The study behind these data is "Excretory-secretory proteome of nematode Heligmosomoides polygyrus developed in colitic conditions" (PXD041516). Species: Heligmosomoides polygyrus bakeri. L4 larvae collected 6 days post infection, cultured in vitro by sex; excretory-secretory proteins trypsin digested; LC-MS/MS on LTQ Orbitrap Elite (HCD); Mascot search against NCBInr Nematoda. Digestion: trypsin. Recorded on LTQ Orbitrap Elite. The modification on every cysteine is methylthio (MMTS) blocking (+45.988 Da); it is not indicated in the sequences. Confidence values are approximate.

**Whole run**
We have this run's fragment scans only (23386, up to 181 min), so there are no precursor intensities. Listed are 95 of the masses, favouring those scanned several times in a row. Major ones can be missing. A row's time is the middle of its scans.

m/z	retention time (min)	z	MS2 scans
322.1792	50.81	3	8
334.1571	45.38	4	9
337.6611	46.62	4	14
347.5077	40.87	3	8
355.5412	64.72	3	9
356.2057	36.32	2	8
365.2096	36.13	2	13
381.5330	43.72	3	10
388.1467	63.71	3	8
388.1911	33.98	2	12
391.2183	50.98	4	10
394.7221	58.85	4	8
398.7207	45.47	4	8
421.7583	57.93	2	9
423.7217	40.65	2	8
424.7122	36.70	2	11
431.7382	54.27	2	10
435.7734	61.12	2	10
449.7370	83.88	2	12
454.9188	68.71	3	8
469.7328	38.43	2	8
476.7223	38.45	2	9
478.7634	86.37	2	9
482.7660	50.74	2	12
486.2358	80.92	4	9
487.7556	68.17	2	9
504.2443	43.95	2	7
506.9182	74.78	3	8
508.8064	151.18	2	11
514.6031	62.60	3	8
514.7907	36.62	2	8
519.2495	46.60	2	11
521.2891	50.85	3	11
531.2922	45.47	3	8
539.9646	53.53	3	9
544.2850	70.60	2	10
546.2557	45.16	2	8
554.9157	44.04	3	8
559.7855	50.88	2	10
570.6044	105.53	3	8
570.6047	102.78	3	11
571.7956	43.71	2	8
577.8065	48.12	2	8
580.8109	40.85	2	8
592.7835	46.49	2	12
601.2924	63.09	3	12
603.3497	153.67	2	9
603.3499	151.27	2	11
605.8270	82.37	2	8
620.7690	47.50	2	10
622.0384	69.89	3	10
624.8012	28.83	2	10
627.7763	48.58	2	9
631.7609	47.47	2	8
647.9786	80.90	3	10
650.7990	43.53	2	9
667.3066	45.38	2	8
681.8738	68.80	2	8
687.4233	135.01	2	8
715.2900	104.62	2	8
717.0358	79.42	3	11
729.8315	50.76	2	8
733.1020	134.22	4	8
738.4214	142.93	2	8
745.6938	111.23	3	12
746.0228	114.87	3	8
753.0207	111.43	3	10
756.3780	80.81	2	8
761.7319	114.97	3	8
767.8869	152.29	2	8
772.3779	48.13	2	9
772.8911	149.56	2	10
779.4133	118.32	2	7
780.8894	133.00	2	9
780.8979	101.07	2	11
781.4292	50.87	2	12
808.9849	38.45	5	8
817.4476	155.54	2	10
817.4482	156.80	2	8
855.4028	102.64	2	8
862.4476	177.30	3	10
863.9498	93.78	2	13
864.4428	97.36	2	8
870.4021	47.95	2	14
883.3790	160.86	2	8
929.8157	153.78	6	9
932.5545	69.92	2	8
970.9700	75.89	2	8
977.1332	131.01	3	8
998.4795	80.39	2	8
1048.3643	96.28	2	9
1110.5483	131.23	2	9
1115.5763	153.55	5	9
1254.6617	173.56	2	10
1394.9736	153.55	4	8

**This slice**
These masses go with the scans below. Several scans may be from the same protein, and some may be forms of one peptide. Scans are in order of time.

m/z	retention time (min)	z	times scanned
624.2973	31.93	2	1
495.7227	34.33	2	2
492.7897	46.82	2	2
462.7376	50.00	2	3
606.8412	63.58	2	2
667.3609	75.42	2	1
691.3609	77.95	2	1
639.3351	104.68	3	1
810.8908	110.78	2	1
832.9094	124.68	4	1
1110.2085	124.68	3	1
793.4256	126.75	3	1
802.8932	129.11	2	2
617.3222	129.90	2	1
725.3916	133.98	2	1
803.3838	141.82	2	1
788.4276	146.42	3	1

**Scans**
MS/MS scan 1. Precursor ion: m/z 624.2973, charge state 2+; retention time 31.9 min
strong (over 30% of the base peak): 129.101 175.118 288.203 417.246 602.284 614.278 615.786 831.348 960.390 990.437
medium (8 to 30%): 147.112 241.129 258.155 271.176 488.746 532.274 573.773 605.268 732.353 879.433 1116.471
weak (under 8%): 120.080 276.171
Putative peptide: TREEAEDELR
How sure: firm
Labelled peaks:
y2	288.203
b8	960.390
b7	831.348
y3	417.246
prec-NH3++	615.786
y1	175.118
y8	990.437
b2-NH3	241.129
y6	732.353
y4	532.274
b2	258.155
y2-NH3	271.176
y9++	573.773

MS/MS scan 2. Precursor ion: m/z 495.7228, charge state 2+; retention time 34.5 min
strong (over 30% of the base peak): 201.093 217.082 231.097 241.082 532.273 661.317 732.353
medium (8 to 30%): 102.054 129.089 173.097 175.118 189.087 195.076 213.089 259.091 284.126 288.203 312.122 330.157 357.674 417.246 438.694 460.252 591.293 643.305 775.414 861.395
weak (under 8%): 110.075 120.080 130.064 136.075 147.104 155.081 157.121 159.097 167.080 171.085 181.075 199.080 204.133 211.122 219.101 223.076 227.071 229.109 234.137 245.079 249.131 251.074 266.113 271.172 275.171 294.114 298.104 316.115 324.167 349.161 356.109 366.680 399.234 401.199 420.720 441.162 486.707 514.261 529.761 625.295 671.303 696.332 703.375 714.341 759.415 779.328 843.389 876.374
Relative to scan 1, the neutral mass is about 257.15 Da lighter. Shared peaks include scan 1's y1, y2, y3, y4 and y6.
Putative peptide: EEAEDELR
How sure: firm
Labelled peaks:
y6	732.353
y4	532.273
y5	661.317
a2	231.097
b2-H2O	241.082
internal-ED-CO	217.082
y2	288.203
y3	417.246
y5-H2O	643.305
y1	175.118
b3-H2O	312.122
b2	259.091
a1	102.054
y6-H2O++	357.674
y7	861.395
y6++	366.680
internal-AED	316.115
y6-H2O	714.341
internal-ED	245.079
y3-H2O	399.234
y7-H2O	843.389
y4-H2O	514.261
b4-H2O	441.162
internal-AED-H2O	298.104

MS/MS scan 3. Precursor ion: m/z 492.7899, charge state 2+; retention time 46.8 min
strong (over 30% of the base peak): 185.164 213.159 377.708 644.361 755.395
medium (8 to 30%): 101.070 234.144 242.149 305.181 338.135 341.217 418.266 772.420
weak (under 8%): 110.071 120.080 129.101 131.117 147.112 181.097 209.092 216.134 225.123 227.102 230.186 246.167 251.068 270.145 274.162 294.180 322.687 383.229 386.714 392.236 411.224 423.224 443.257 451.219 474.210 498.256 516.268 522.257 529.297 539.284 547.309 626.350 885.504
Putative peptide: VIQPELASK
How sure: firm
Labelled peaks:
y6	644.361
a2	185.164
y7-NH3	755.395
y7-H2O++	377.708
b2	213.159
y7	772.420
immonium Q	101.070
y3	305.181
b3	341.217
y4	418.266
internal-IQ	242.149
y2	234.144
internal-PELA	411.224
y5	547.309
y8	885.504
internal-PE-H2O	209.092
y6++	322.687
internal-PE	227.102
y1	147.112
internal-PELAS	498.256
y6-H2O	626.350
y1-H2O	129.101
y5-H2O	529.297
y7++	386.714
y8++	443.257
y2-H2O	216.134

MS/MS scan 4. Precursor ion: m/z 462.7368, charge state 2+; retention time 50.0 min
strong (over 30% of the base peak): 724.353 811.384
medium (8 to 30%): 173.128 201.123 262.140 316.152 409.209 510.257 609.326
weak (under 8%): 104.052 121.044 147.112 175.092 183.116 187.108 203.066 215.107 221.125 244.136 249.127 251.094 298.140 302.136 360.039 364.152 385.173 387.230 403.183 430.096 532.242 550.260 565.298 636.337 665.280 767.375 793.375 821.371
Putative peptide: ISDVTFDK
How sure: firm
Labelled peaks:
y7	811.384
y6	724.353
a2	173.128
y4	510.257
b2	201.123
y5	609.326
y3	409.209
y2	262.140
b3	316.152
y7-H2O	793.375
internal-TFD	364.152
internal-SDVT	403.183
b3-H2O	298.140
y1	147.112
internal-SDV	302.136
b2-H2O	183.116
internal-SD	203.066

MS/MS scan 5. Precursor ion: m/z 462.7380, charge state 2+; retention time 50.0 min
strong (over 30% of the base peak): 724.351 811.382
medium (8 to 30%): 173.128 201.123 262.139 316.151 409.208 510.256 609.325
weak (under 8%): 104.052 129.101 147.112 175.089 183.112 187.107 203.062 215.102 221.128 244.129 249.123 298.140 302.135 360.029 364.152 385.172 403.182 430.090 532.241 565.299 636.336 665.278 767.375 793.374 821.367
Same precursor as scan 4 and at about the same time. The peaks in common include that scan's b3, y1, y2, y3, y4, y5, y6 and y7.
Putative peptide: ISDVTFDK
How sure: firm
Labelled peaks:
y7	811.382
y6	724.351
a2	173.128
y4	510.256
b2	201.123
y3	409.208
y5	609.325
y2	262.139
b3	316.151
y7-H2O	793.374
internal-TFD	364.152
internal-SDVT	403.182
b3-H2O	298.140
y1	147.112
internal-SDV	302.135
y1-H2O	129.101
internal-DV-CO	187.107
internal-DV	215.102
y2-H2O	244.129
internal-TF	249.123
b2-H2O	183.112
internal-TF-CO	221.128

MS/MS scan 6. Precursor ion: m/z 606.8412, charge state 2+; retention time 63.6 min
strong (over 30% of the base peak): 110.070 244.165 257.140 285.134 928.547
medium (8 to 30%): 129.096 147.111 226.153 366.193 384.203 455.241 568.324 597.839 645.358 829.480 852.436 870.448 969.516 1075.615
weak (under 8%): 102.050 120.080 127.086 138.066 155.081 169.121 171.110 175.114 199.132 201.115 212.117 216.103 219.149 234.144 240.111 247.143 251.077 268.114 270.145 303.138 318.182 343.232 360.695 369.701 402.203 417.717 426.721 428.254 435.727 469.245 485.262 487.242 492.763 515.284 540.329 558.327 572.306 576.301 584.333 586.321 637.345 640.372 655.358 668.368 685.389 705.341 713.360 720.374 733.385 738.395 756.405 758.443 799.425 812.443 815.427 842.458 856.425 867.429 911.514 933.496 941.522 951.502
Putative peptide: HFVALSTNVPK
How sure: firm
Labelled peaks:
y2	244.165
b2	285.134
a2	257.140
y9	928.547
immonium H	110.070
b9	969.516
b8	870.448
y10	1075.615
y8	829.480
b3	384.203
b3-H2O	366.193
b5	568.324
y2-H2O	226.153
b4	455.241
y1	147.111
prec-H2O++	597.839
y6	645.358
b8-H2O	852.436
a9	941.522
y7	758.443
y3	343.232
b7-H2O	738.395
b6	655.358
y5	558.327
b7	756.405
b7-H2O++	369.701
internal-FV-CO	219.149
b9-H2O	951.502
b8-H2O++	426.721
immonium F	120.080
a8	842.458
a5	540.329
b6-H2O	637.345
internal-FV	247.143
internal-FVA	318.182
y9-NH3	911.514
b9++	485.262
b8++	435.727

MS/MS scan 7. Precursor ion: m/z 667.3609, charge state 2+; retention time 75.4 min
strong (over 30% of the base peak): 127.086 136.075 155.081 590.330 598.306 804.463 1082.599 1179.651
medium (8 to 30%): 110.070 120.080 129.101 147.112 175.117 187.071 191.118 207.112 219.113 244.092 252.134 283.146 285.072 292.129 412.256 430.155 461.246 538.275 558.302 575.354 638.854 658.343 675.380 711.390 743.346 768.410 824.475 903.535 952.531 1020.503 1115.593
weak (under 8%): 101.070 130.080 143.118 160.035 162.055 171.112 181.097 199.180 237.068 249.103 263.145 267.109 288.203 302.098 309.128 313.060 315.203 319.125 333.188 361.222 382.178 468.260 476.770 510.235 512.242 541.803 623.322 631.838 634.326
Putative peptide: AFYQLIHQGTR
How sure: good
Labelled peaks:
immonium Y	136.075
y5	598.306
y6	711.390
y7	824.475
y9++	558.302
immonium F	120.080
a2	191.118
immonium H	110.070
y8	952.531
y1	175.117
b2	219.113
prec-H2O++	658.343
y9	1115.593
y4	461.246
b5	623.322
y3	333.188
b4	510.235
b3	382.178
y8-NH3++	468.260
y10++	631.838
y8++	476.770
immonium Q	101.070

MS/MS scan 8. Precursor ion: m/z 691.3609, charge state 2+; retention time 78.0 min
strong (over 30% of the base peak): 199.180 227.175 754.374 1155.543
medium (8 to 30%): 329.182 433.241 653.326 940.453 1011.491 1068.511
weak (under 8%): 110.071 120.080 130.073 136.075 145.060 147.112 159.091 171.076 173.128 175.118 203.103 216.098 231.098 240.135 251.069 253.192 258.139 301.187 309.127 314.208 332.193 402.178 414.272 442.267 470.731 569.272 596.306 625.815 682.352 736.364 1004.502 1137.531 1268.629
Putative peptide: IISGAWTGYTGQK
How sure: firm
Labelled peaks:
y11	1155.543
a2	199.180
b2	227.175
y7	754.374
y8	940.453
y6	653.326
y10	1068.511
internal-ISGA	329.182
y4	433.241
y9	1011.491
immonium W	159.091
y3	332.193
y11-H2O	1137.531
b3	314.208
y12	1268.629
internal-SGA	216.098
y5	596.306
b5	442.267
prec-H2O++	682.352
internal-SGAW	402.178
y1	147.112
a5	414.272
y11-H2O++	569.272
internal-SG	145.060
y8++	470.731
y12-H2O++	625.815
y7-H2O	736.364
immonium Y	136.075

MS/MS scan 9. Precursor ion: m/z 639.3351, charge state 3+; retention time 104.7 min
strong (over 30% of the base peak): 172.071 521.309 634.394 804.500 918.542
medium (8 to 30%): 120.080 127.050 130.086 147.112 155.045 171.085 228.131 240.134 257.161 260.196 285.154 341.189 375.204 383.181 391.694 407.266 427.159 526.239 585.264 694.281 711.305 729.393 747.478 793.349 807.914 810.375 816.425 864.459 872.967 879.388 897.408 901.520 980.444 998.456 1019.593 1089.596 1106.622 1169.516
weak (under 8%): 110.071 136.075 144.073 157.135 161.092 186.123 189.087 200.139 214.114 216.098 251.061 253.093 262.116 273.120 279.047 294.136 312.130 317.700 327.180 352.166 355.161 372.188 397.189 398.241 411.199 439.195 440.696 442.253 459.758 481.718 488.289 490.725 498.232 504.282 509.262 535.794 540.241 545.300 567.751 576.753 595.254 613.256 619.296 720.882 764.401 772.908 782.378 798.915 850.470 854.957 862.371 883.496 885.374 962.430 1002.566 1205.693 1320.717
Putative peptide: GNISSHDVSTNGLINFIK
How sure: firm
Labelled peaks:
y5	634.394
b2	172.071
y7	804.500
y4	521.309
y8	918.542
y15++	816.425
b8	810.375
y1	147.112
y15-NH3++	807.914
b3	285.154
internal-INF	375.204
b2-NH3	155.045
y2	260.196
internal-SSHD	427.159
y6	747.478
b9	897.408
y16++	872.967
b7	711.305
y3	407.266
b9-H2O	879.388
b12	1169.516
b10-H2O	980.444
y10	1106.622
a3	257.161
b12++	585.264
y16-NH3++	864.459
b8-NH3	793.349
b10	998.456
y9	1019.593
y13++	729.393
y1-NH3	130.086
y8-NH3	901.520
y10-NH3	1089.596
b7-NH3	694.281
immonium F	120.080
y13-NH3++	720.882
b12-NH3++	576.753
y9-NH3	1002.566
y14++	772.908
internal-TN	216.098
y10-NH3++	545.300
internal-SHDV	439.195
internal-HD	253.093
y4-NH3	504.282
immonium H	110.071
internal-SSH	312.130
b10-H2O++	490.725
b4-NH3	355.161
y5++	317.700
a8	782.378
internal-ST	189.087
b9-NH3++	440.696
y14-NH3++	764.401
internal-TNG	273.120
internal-LINF	488.289
y12	1320.717
y11	1205.693
b4	372.188
internal-NGLI	398.241
internal-ST-CO	161.092

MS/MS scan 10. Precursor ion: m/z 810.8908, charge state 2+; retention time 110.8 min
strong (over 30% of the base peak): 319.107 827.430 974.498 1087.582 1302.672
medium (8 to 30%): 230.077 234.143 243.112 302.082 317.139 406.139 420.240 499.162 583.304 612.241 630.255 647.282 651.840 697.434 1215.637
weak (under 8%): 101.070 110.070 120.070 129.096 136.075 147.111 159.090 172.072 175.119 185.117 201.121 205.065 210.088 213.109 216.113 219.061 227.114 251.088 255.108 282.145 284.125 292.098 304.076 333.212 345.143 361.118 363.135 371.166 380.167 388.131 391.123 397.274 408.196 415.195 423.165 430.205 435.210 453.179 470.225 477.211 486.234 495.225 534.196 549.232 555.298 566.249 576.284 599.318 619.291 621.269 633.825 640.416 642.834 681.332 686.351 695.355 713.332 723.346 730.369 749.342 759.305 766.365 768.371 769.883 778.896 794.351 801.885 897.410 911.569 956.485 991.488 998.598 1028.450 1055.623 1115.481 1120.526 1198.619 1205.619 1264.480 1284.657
Putative peptide: NGM(ox)SQLFPFYSVSK
How sure: firm
Labelled peaks:
y7	827.430
y8	974.498
y11	1302.672
y9	1087.582
b3	319.107
y11++	651.840
y4	420.240
y2	234.143
b3-NH3	302.082
y5	583.304
b6	647.282
y10	1215.637
b6-NH3	630.255
b4	406.139
b2	172.072
b4-H2O	388.131
b5	534.196
y6	730.369
y3	333.212
b3-CH4SO	255.108
y10-H2O++	599.318
b7	794.351
y10-NH3	1198.619
y1	147.111
prec-H2O++	801.885
y11-H2O++	642.834
y11-H2O	1284.657
internal-PFYS	495.225
internal-M(ox)SQ	363.135
immonium Q	101.070
internal-GM(ox)	205.065
immonium Y	136.075
y8-H2O	956.485
internal-GM(ox)S	292.098

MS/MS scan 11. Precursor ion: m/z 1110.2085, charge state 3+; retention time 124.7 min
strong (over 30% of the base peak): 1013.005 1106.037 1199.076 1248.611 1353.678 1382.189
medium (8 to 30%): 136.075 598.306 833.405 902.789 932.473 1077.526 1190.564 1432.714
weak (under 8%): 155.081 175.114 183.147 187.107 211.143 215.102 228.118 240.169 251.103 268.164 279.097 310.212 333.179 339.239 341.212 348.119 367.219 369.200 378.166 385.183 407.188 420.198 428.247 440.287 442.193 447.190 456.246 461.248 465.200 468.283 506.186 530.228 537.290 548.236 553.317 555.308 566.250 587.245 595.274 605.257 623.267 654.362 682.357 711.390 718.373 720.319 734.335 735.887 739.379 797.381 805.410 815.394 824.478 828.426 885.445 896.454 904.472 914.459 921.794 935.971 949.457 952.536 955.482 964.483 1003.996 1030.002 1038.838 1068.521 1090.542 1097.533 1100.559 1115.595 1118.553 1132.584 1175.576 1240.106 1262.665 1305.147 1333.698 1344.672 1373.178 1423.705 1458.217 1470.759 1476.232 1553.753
Against scan 7, the neutral mass is about 1994.90 Da heavier. The peaks in common include that scan's y4, y5, y6, y7, y8 and y9.
Putative peptide: VDYSTGPIVWGEPGTNGQHAFYQLIHQGTR
How sure: firm
Labelled peaks:
y21++	1199.076
y18++	1013.005
y20++	1106.037
y24++	1353.678
y22++	1248.611
y25++	1382.189
immonium Y	136.075
y26++	1432.714
b8	833.405
y21-NH3++	1190.564
y5	598.306
y19++	1077.526
b9	932.473
b3	378.166
y27++	1476.232
y20-NH3++	1097.533
b2	215.102
y18-H2O++	1003.996
y23++	1305.147
y19-H2O++	1068.521
b6	623.267
b5-H2O	548.236
y4	461.248
y28+++	1038.838
internal-GPI	268.164
y6	711.390
b6-H2O	605.257
b10	1118.553
b9-H2O	914.459
y10	1262.665
b8-H2O	815.394
a8	805.410
y17-H2O++	955.482
internal-PIV	310.212
y25-H2O++	1373.178
b4-H2O	447.190
y24-H2O++	1344.672
y22-NH3++	1240.106
y9	1115.595
y15++	885.445
b4	465.200
internal-YS	251.103
y11	1333.698
internal-PI	211.143
internal-PIVWGE	682.357
y14++	828.426
y17++	964.483
a9	904.472
y12++	735.887
y8	952.536
y7	824.478
internal-PIVWG	553.317
y12	1470.759
b5	566.250
y16++	935.971
a6	595.274
b11	1175.576
y26-H2O++	1423.705
internal-DY	279.097
internal-GP	155.081
b7	720.319
a2	187.107

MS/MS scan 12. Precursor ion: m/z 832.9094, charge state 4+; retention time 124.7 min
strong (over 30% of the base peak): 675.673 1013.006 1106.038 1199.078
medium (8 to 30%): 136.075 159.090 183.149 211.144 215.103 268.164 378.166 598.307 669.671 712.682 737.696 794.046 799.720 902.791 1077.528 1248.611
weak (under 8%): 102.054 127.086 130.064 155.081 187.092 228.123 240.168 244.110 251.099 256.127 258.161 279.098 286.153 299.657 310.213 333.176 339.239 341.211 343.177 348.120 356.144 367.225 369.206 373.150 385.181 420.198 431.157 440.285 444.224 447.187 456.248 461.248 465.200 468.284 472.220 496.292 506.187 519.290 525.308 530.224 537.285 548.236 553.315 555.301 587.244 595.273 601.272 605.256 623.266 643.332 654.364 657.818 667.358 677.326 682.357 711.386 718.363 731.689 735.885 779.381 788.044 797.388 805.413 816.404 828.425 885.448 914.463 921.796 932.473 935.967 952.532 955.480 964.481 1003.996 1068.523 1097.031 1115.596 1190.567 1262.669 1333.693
Same neutral mass as scan 11, in a different charge state and at about the same time. Shared peaks include that scan's y15++, y16++, y17++, y18++, y19++, y20++, y21++ and y22++.
Putative peptide: VDYSTGPIVWGEPGTNGQHAFYQLIHQGTR
How sure: firm
Labelled peaks:
y18++	1013.006
y18+++	675.673
y20++	1106.038
y21++	1199.078
y21+++	799.720
immonium Y	136.075
y24+++	902.791
y22++	1248.611
immonium W	159.090
b2	215.103
y5	598.307
internal-PI	211.144
y20+++	737.696
internal-GPI	268.164
internal-PI-CO	183.149
y19++	1077.528
b3	378.166
internal-WGE	373.150
y18-H2O++	1003.996
internal-PIV	310.213
y17++	964.481
b9	932.473
y6	711.386
internal-VW	286.153
y25+++	921.796
internal-WG	244.110
y20-H2O++	1097.031
y15++	885.448
y12++	735.885
y21-NH3++	1190.567
b5-H2O	548.236
b6	623.266
y4	461.248
y14++	828.425
y19-H2O++	1068.523
internal-GP	155.081
internal-PIVWGE	682.357
b4	465.200
y16++	935.967
internal-PIVWG	553.315
b4-H2O	447.187
internal-VWGE	472.220
internal-GP-CO	127.086
y26+++	955.480
b6-H2O	605.256
y9	1115.596
y5++	299.657
internal-VW-CO	258.161
y10	1262.669
internal-VWG	343.177
b9-H2O	914.463
y8	952.532
y28++++	779.381
y4-NH3	444.224
internal-DY	279.098
internal-PIVW	496.292
y11++	667.358
y11	1333.693
a6	595.273
immonium E	102.054

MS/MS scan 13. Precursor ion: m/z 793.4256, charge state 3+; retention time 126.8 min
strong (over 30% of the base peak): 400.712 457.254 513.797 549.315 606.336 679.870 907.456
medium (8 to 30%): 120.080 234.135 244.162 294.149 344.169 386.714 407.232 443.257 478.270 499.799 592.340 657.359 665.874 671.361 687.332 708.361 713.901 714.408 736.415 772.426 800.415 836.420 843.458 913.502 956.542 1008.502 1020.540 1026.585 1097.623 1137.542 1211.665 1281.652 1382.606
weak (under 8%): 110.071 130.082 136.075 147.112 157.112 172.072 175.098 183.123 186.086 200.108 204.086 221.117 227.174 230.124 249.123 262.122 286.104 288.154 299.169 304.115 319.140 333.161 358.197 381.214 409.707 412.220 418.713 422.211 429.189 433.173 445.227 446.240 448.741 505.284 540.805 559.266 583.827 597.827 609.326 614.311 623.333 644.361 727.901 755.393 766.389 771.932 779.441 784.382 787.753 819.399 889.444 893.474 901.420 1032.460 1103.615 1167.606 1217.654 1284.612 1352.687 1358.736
Putative peptide: NGLHHQILLANFLAQTEALM(ox)K
How sure: firm
Labelled peaks:
b11++	606.336
b12++	679.870
b8++	457.254
y8	907.456
b9++	513.797
b10++	549.315
b7++	400.712
y9	1020.540
y6	708.361
b8	913.502
immonium F	120.080
y7	836.420
y7-CH4SO++	386.714
y8-CH4SO	843.458
b7	800.415
b9	1026.585
y2	294.149
b10	1097.623
b11	1211.665
y4	478.270
a7	772.426
b6++	344.169
b6	687.332
b13++	736.415
b12-NH3++	671.361
y3	407.232
y9-CH4SO	956.542
y11	1281.652
y1	147.112
internal-AN	186.086
y10	1167.606
y7-NH3	819.399
b13-NH3++	727.901
b11-NH3++	597.827
y6-CH4SO	644.361
internal-LAN	299.169
b12	1358.736
y8-H2O	889.444
y12	1352.687
b2	172.072
b14++	771.932
y7-H2O++	409.707
prec-NH3+++	787.753
b4	422.211
internal-LANF	446.240
immonium H	110.071
internal-IL	227.174
y11-CH4SO	1217.654
b9-NH3++	505.284
b8-NH3++	448.741
y7++	418.713
y8-H2O++	445.227
y10-CH4SO	1103.615
b10-NH3++	540.805

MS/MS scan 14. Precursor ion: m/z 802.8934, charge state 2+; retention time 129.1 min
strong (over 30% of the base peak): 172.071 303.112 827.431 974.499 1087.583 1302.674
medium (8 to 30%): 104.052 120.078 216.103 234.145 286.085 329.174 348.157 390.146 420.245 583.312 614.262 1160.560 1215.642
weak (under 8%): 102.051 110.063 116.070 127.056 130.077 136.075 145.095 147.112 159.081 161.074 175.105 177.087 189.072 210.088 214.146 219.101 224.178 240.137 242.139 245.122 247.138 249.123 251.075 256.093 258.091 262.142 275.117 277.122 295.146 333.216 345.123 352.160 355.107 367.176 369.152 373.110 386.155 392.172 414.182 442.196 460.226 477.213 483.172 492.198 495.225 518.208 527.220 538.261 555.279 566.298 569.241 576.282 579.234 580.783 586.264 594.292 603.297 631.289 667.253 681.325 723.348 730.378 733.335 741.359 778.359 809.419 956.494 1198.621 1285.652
Relative to scan 10, the neutral mass is about 15.99 Da lighter. Shared peaks include that scan's y4, y5, y6, y7, y8, y9, y10 and y11. Moved by the same mass: that scan's b3 to 303.112, b4 to 390.146, b5 to 518.208, b6 to 631.289, b7 to 778.359.
Putative peptide: NGMSQLFPFYSVSK
How sure: firm
Labelled peaks:
y7	827.431
y8	974.499
b3	303.112
b2	172.071
y11	1302.674
y9	1087.583
y4	420.245
immonium F	120.078
immonium M	104.052
y2	234.145
y5	583.312
b4	390.146
y10	1215.642
b3-NH3	286.085
b6-NH3	614.262
b6	631.289
b5	518.208
y10-NH3	1198.621
internal-PFYS	495.225
y3	333.216
a3	275.117
y6	730.378
y1	147.112
y11-NH3	1285.652
b7	778.359
internal-PFYSVS	681.325
y7-H2O	809.419
internal-PFYSV	594.292
a6	603.297
y8-H2O	956.494
internal-MSQL	460.226
immonium Y	136.075

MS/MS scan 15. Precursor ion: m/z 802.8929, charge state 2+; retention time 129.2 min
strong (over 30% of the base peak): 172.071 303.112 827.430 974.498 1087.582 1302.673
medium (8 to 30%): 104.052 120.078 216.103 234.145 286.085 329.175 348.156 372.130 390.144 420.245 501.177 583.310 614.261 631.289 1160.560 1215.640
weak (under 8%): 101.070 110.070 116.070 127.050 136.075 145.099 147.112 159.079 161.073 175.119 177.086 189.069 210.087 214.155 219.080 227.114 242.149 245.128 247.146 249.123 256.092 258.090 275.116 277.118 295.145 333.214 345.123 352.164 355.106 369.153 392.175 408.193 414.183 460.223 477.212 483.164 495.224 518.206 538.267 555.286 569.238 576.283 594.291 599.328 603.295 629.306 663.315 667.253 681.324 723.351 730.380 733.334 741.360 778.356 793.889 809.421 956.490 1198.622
The same precursor as scan 14 and at about the same time. Shared peaks include scan 14's y4, y5, y6, y7, y8, y9, y10 and y11.
Putative peptide: NGMSQLFPFYSVSK
How sure: firm
Labelled peaks:
y7	827.430
y8	974.498
b3	303.112
b2	172.071
y11	1302.673
y9	1087.582
immonium M	104.052
y4	420.245
y2	234.145
y5	583.310
y10	1215.640
b4	390.144
b6	631.289
b4-H2O	372.130
b3-NH3	286.085
b6-NH3	614.261
b5-NH3	501.177
b5	518.206
y10-NH3	1198.622
internal-PFYS	495.224
internal-PFY	408.193
a3	275.116
y3	333.214
y6	730.380
internal-FP	245.128
y1	147.112
internal-PFYSV	594.291
b7	778.356
y7-H2O	809.421
prec-H2O++	793.889
internal-MS	219.080
internal-PFYSVS	681.324
y8-H2O	956.490
immonium Q	101.070
a6	603.295
internal-QL	242.149
internal-MSQL	460.223
internal-GM	189.069
immonium Y	136.075
internal-GM-CO	161.073
internal-QL-CO	214.155

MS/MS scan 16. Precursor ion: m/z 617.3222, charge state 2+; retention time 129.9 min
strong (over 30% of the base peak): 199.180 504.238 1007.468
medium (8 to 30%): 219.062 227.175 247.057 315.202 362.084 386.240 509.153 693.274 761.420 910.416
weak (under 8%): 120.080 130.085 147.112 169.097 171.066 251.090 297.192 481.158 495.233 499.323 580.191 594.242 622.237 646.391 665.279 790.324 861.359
Putative peptide: LIPCDFIAPAK
How sure: firm
Labelled peaks:
y9++	504.238
a2	199.180
y9	1007.468
y3	315.202
y8	910.416
y7	761.420
y4	386.240
b2	227.175
internal-PC-CO	219.062
internal-PCDFIA	693.274
internal-PCD	362.084
internal-PCDF	509.153
internal-PC	247.057
y6	646.391
internal-PCDFI	622.237
y5	499.323
y1	147.112
immonium F	120.080
y1-NH3	130.085
y9-H2O++	495.233
internal-AP	169.097
y3-H2O	297.192

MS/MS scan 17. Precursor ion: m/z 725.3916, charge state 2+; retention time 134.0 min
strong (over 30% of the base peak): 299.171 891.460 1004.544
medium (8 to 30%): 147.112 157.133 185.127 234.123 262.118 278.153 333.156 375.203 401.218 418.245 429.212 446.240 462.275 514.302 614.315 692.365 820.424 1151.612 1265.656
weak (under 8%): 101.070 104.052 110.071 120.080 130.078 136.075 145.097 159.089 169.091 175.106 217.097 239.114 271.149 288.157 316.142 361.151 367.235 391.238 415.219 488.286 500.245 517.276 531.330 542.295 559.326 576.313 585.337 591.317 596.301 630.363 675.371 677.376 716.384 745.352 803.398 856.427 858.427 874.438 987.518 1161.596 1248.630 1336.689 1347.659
Putative peptide: LANFLAQTEALMK
How sure: firm
Labelled peaks:
y8	891.460
y9	1004.544
b3	299.171
b4	446.240
y7	820.424
a4	418.245
b2	185.127
internal-NF-CO	234.123
y10	1151.612
y6	692.365
internal-NF	262.118
a2	157.133
internal-NFL	375.203
internal-ANF	333.156
y2	278.153
y11	1265.656
y4	462.275
b4-NH3	429.212
y1	147.112
y3	391.238
immonium F	120.080
a5	531.330
y7-NH3	803.398
y5	591.317
b5	559.326
y12	1336.689
y8-NH3	874.438
b5-NH3	542.295
prec-H2O++	716.384
y9-NH3	987.518
internal-TEAL	415.219
b6	630.363
y11-NH3	1248.630
y10++	576.313
immonium Q	101.070
immonium M	104.052

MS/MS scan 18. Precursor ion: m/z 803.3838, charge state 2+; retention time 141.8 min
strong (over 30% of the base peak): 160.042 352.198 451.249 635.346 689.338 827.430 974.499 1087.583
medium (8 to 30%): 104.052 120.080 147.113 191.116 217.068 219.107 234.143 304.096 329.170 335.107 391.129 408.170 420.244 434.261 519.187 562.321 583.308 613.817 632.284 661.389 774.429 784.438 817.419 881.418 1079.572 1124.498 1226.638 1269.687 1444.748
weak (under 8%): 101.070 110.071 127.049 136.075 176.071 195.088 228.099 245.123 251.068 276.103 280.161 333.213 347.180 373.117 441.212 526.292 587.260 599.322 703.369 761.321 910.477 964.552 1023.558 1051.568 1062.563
Relative to scan 14, this peptide measures about 0.98 Da heavier. Recurring here: that scan's y1, y2, y3, y4, y5, y7, y8 and y9. Shifted by that mass: that scan's b3 to 304.096, b4 to 391.129, b5 to 519.187.
Putative peptide: N(deam)GMSQLFPFYSVSK
How sure: good
Labelled peaks:
y7	827.430
y8	974.499
y9	1087.583
immonium F	120.080
immonium M	104.052
y4	420.244
y2	234.143
y5	583.308
b3	304.096
b5	519.187
b4	391.129
y1	147.113
b4-H2O	373.117
y10-H2O++	599.322
a3	276.103
y3	333.213
immonium Y	136.075
immonium Q	101.070

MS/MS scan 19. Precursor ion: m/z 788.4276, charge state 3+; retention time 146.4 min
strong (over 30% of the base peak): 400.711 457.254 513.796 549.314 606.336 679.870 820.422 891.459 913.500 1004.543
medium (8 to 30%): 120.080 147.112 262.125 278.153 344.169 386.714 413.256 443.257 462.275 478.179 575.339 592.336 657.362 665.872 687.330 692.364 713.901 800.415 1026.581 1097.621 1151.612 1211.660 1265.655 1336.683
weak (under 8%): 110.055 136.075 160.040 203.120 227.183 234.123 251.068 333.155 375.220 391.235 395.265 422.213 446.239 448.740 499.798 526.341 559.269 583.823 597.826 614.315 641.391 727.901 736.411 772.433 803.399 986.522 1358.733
Putative peptide: NGLHHQILLANFLAQTEALMK isolated at M+1
How sure: firm
Labelled peaks:
b11++	606.336
y8	891.459
b8++	457.254
b12++	679.870
b9++	513.796
b10++	549.314
y9	1004.543
b7++	400.711
y7	820.422
b8	913.500
b7	800.415
y6	692.364
y11	1265.655
b9	1026.581
y10	1151.612
b10	1097.621
b11	1211.660
immonium F	120.080
y12	1336.683
b6	687.330
b6++	344.169
y4	462.275
y1	147.112
y2	278.153
y7-NH3	803.399
b13++	736.411
b18++	986.522
y3	391.235
b11-NH3++	597.826
b13-NH3++	727.901
b12	1358.733
internal-ANF	333.155
internal-LANF	446.239
b5	559.269
b8-NH3++	448.740
b4	422.213

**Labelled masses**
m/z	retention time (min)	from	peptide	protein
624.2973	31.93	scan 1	TREEAEDELR	Glucose-6-phosphate isomerase (A0A3P8AVX7)
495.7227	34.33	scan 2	EEAEDELR	Glucose-6-phosphate isomerase (A0A3P8AVX7)
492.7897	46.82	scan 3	VIQPELASK	Glucose-6-phosphate isomerase (A0A3P8AVX7)
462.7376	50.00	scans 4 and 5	ISDVTFDK	Glucose-6-phosphate isomerase (A0A3P8AVX7)
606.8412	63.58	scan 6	HFVALSTNVPK	Glucose-6-phosphate isomerase (A0A3P8AVX7)
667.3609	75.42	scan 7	AFYQLIHQGTR	Glucose-6-phosphate isomerase (A0A3P8AVX7)
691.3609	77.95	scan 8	IISGAWTGYTGQK	Glucose-6-phosphate isomerase (A0A3P8AVX7)
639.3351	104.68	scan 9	GNISSHDVSTNGLINFIK	Glucose-6-phosphate isomerase (A0A3P8AVX7)
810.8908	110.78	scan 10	NGM(ox)SQLFPFYSVSK	Zgc:101858 (A0A3P8BDV2)
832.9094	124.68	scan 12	VDYSTGPIVWGEPGTNGQHAFYQLIHQGTR	Glucose-6-phosphate isomerase (A0A3P8AVX7)
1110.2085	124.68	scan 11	VDYSTGPIVWGEPGTNGQHAFYQLIHQGTR	Glucose-6-phosphate isomerase (A0A3P8AVX7)
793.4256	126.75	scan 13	NGLHHQILLANFLAQTEALM(ox)K	Glucose-6-phosphate isomerase (A0A3P8AVX7)
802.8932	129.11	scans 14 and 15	NGMSQLFPFYSVSK	Zgc:101858 (A0A3P8BDV2)
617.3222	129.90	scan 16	LIPCDFIAPAK	Glucose-6-phosphate isomerase (A0A3P8AVX7)
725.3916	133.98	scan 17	LANFLAQTEALMK	Glucose-6-phosphate isomerase (A0A3P8AVX7)
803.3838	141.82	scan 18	N(deam)GMSQLFPFYSVSK	Zgc:101858 (A0A3P8BDV2)
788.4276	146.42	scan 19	NGLHHQILLANFLAQTEALMK isolated at M+1	Glucose-6-phosphate isomerase (A0A3P8AVX7)

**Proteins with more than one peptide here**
- Scans 1, 2, 3, 4, 5, 6, 7, 8, 9, 11, 12, 13, 16, 17 and 19: 12 peptides of Glucose-6-phosphate isomerase (HPBE_LOCUS20202, A0A3P8AVX7). These scans cover residues 60-67, 136-148, 241-251, 370-410, 417-437, 440-449 and 523-549 of its 551 residues.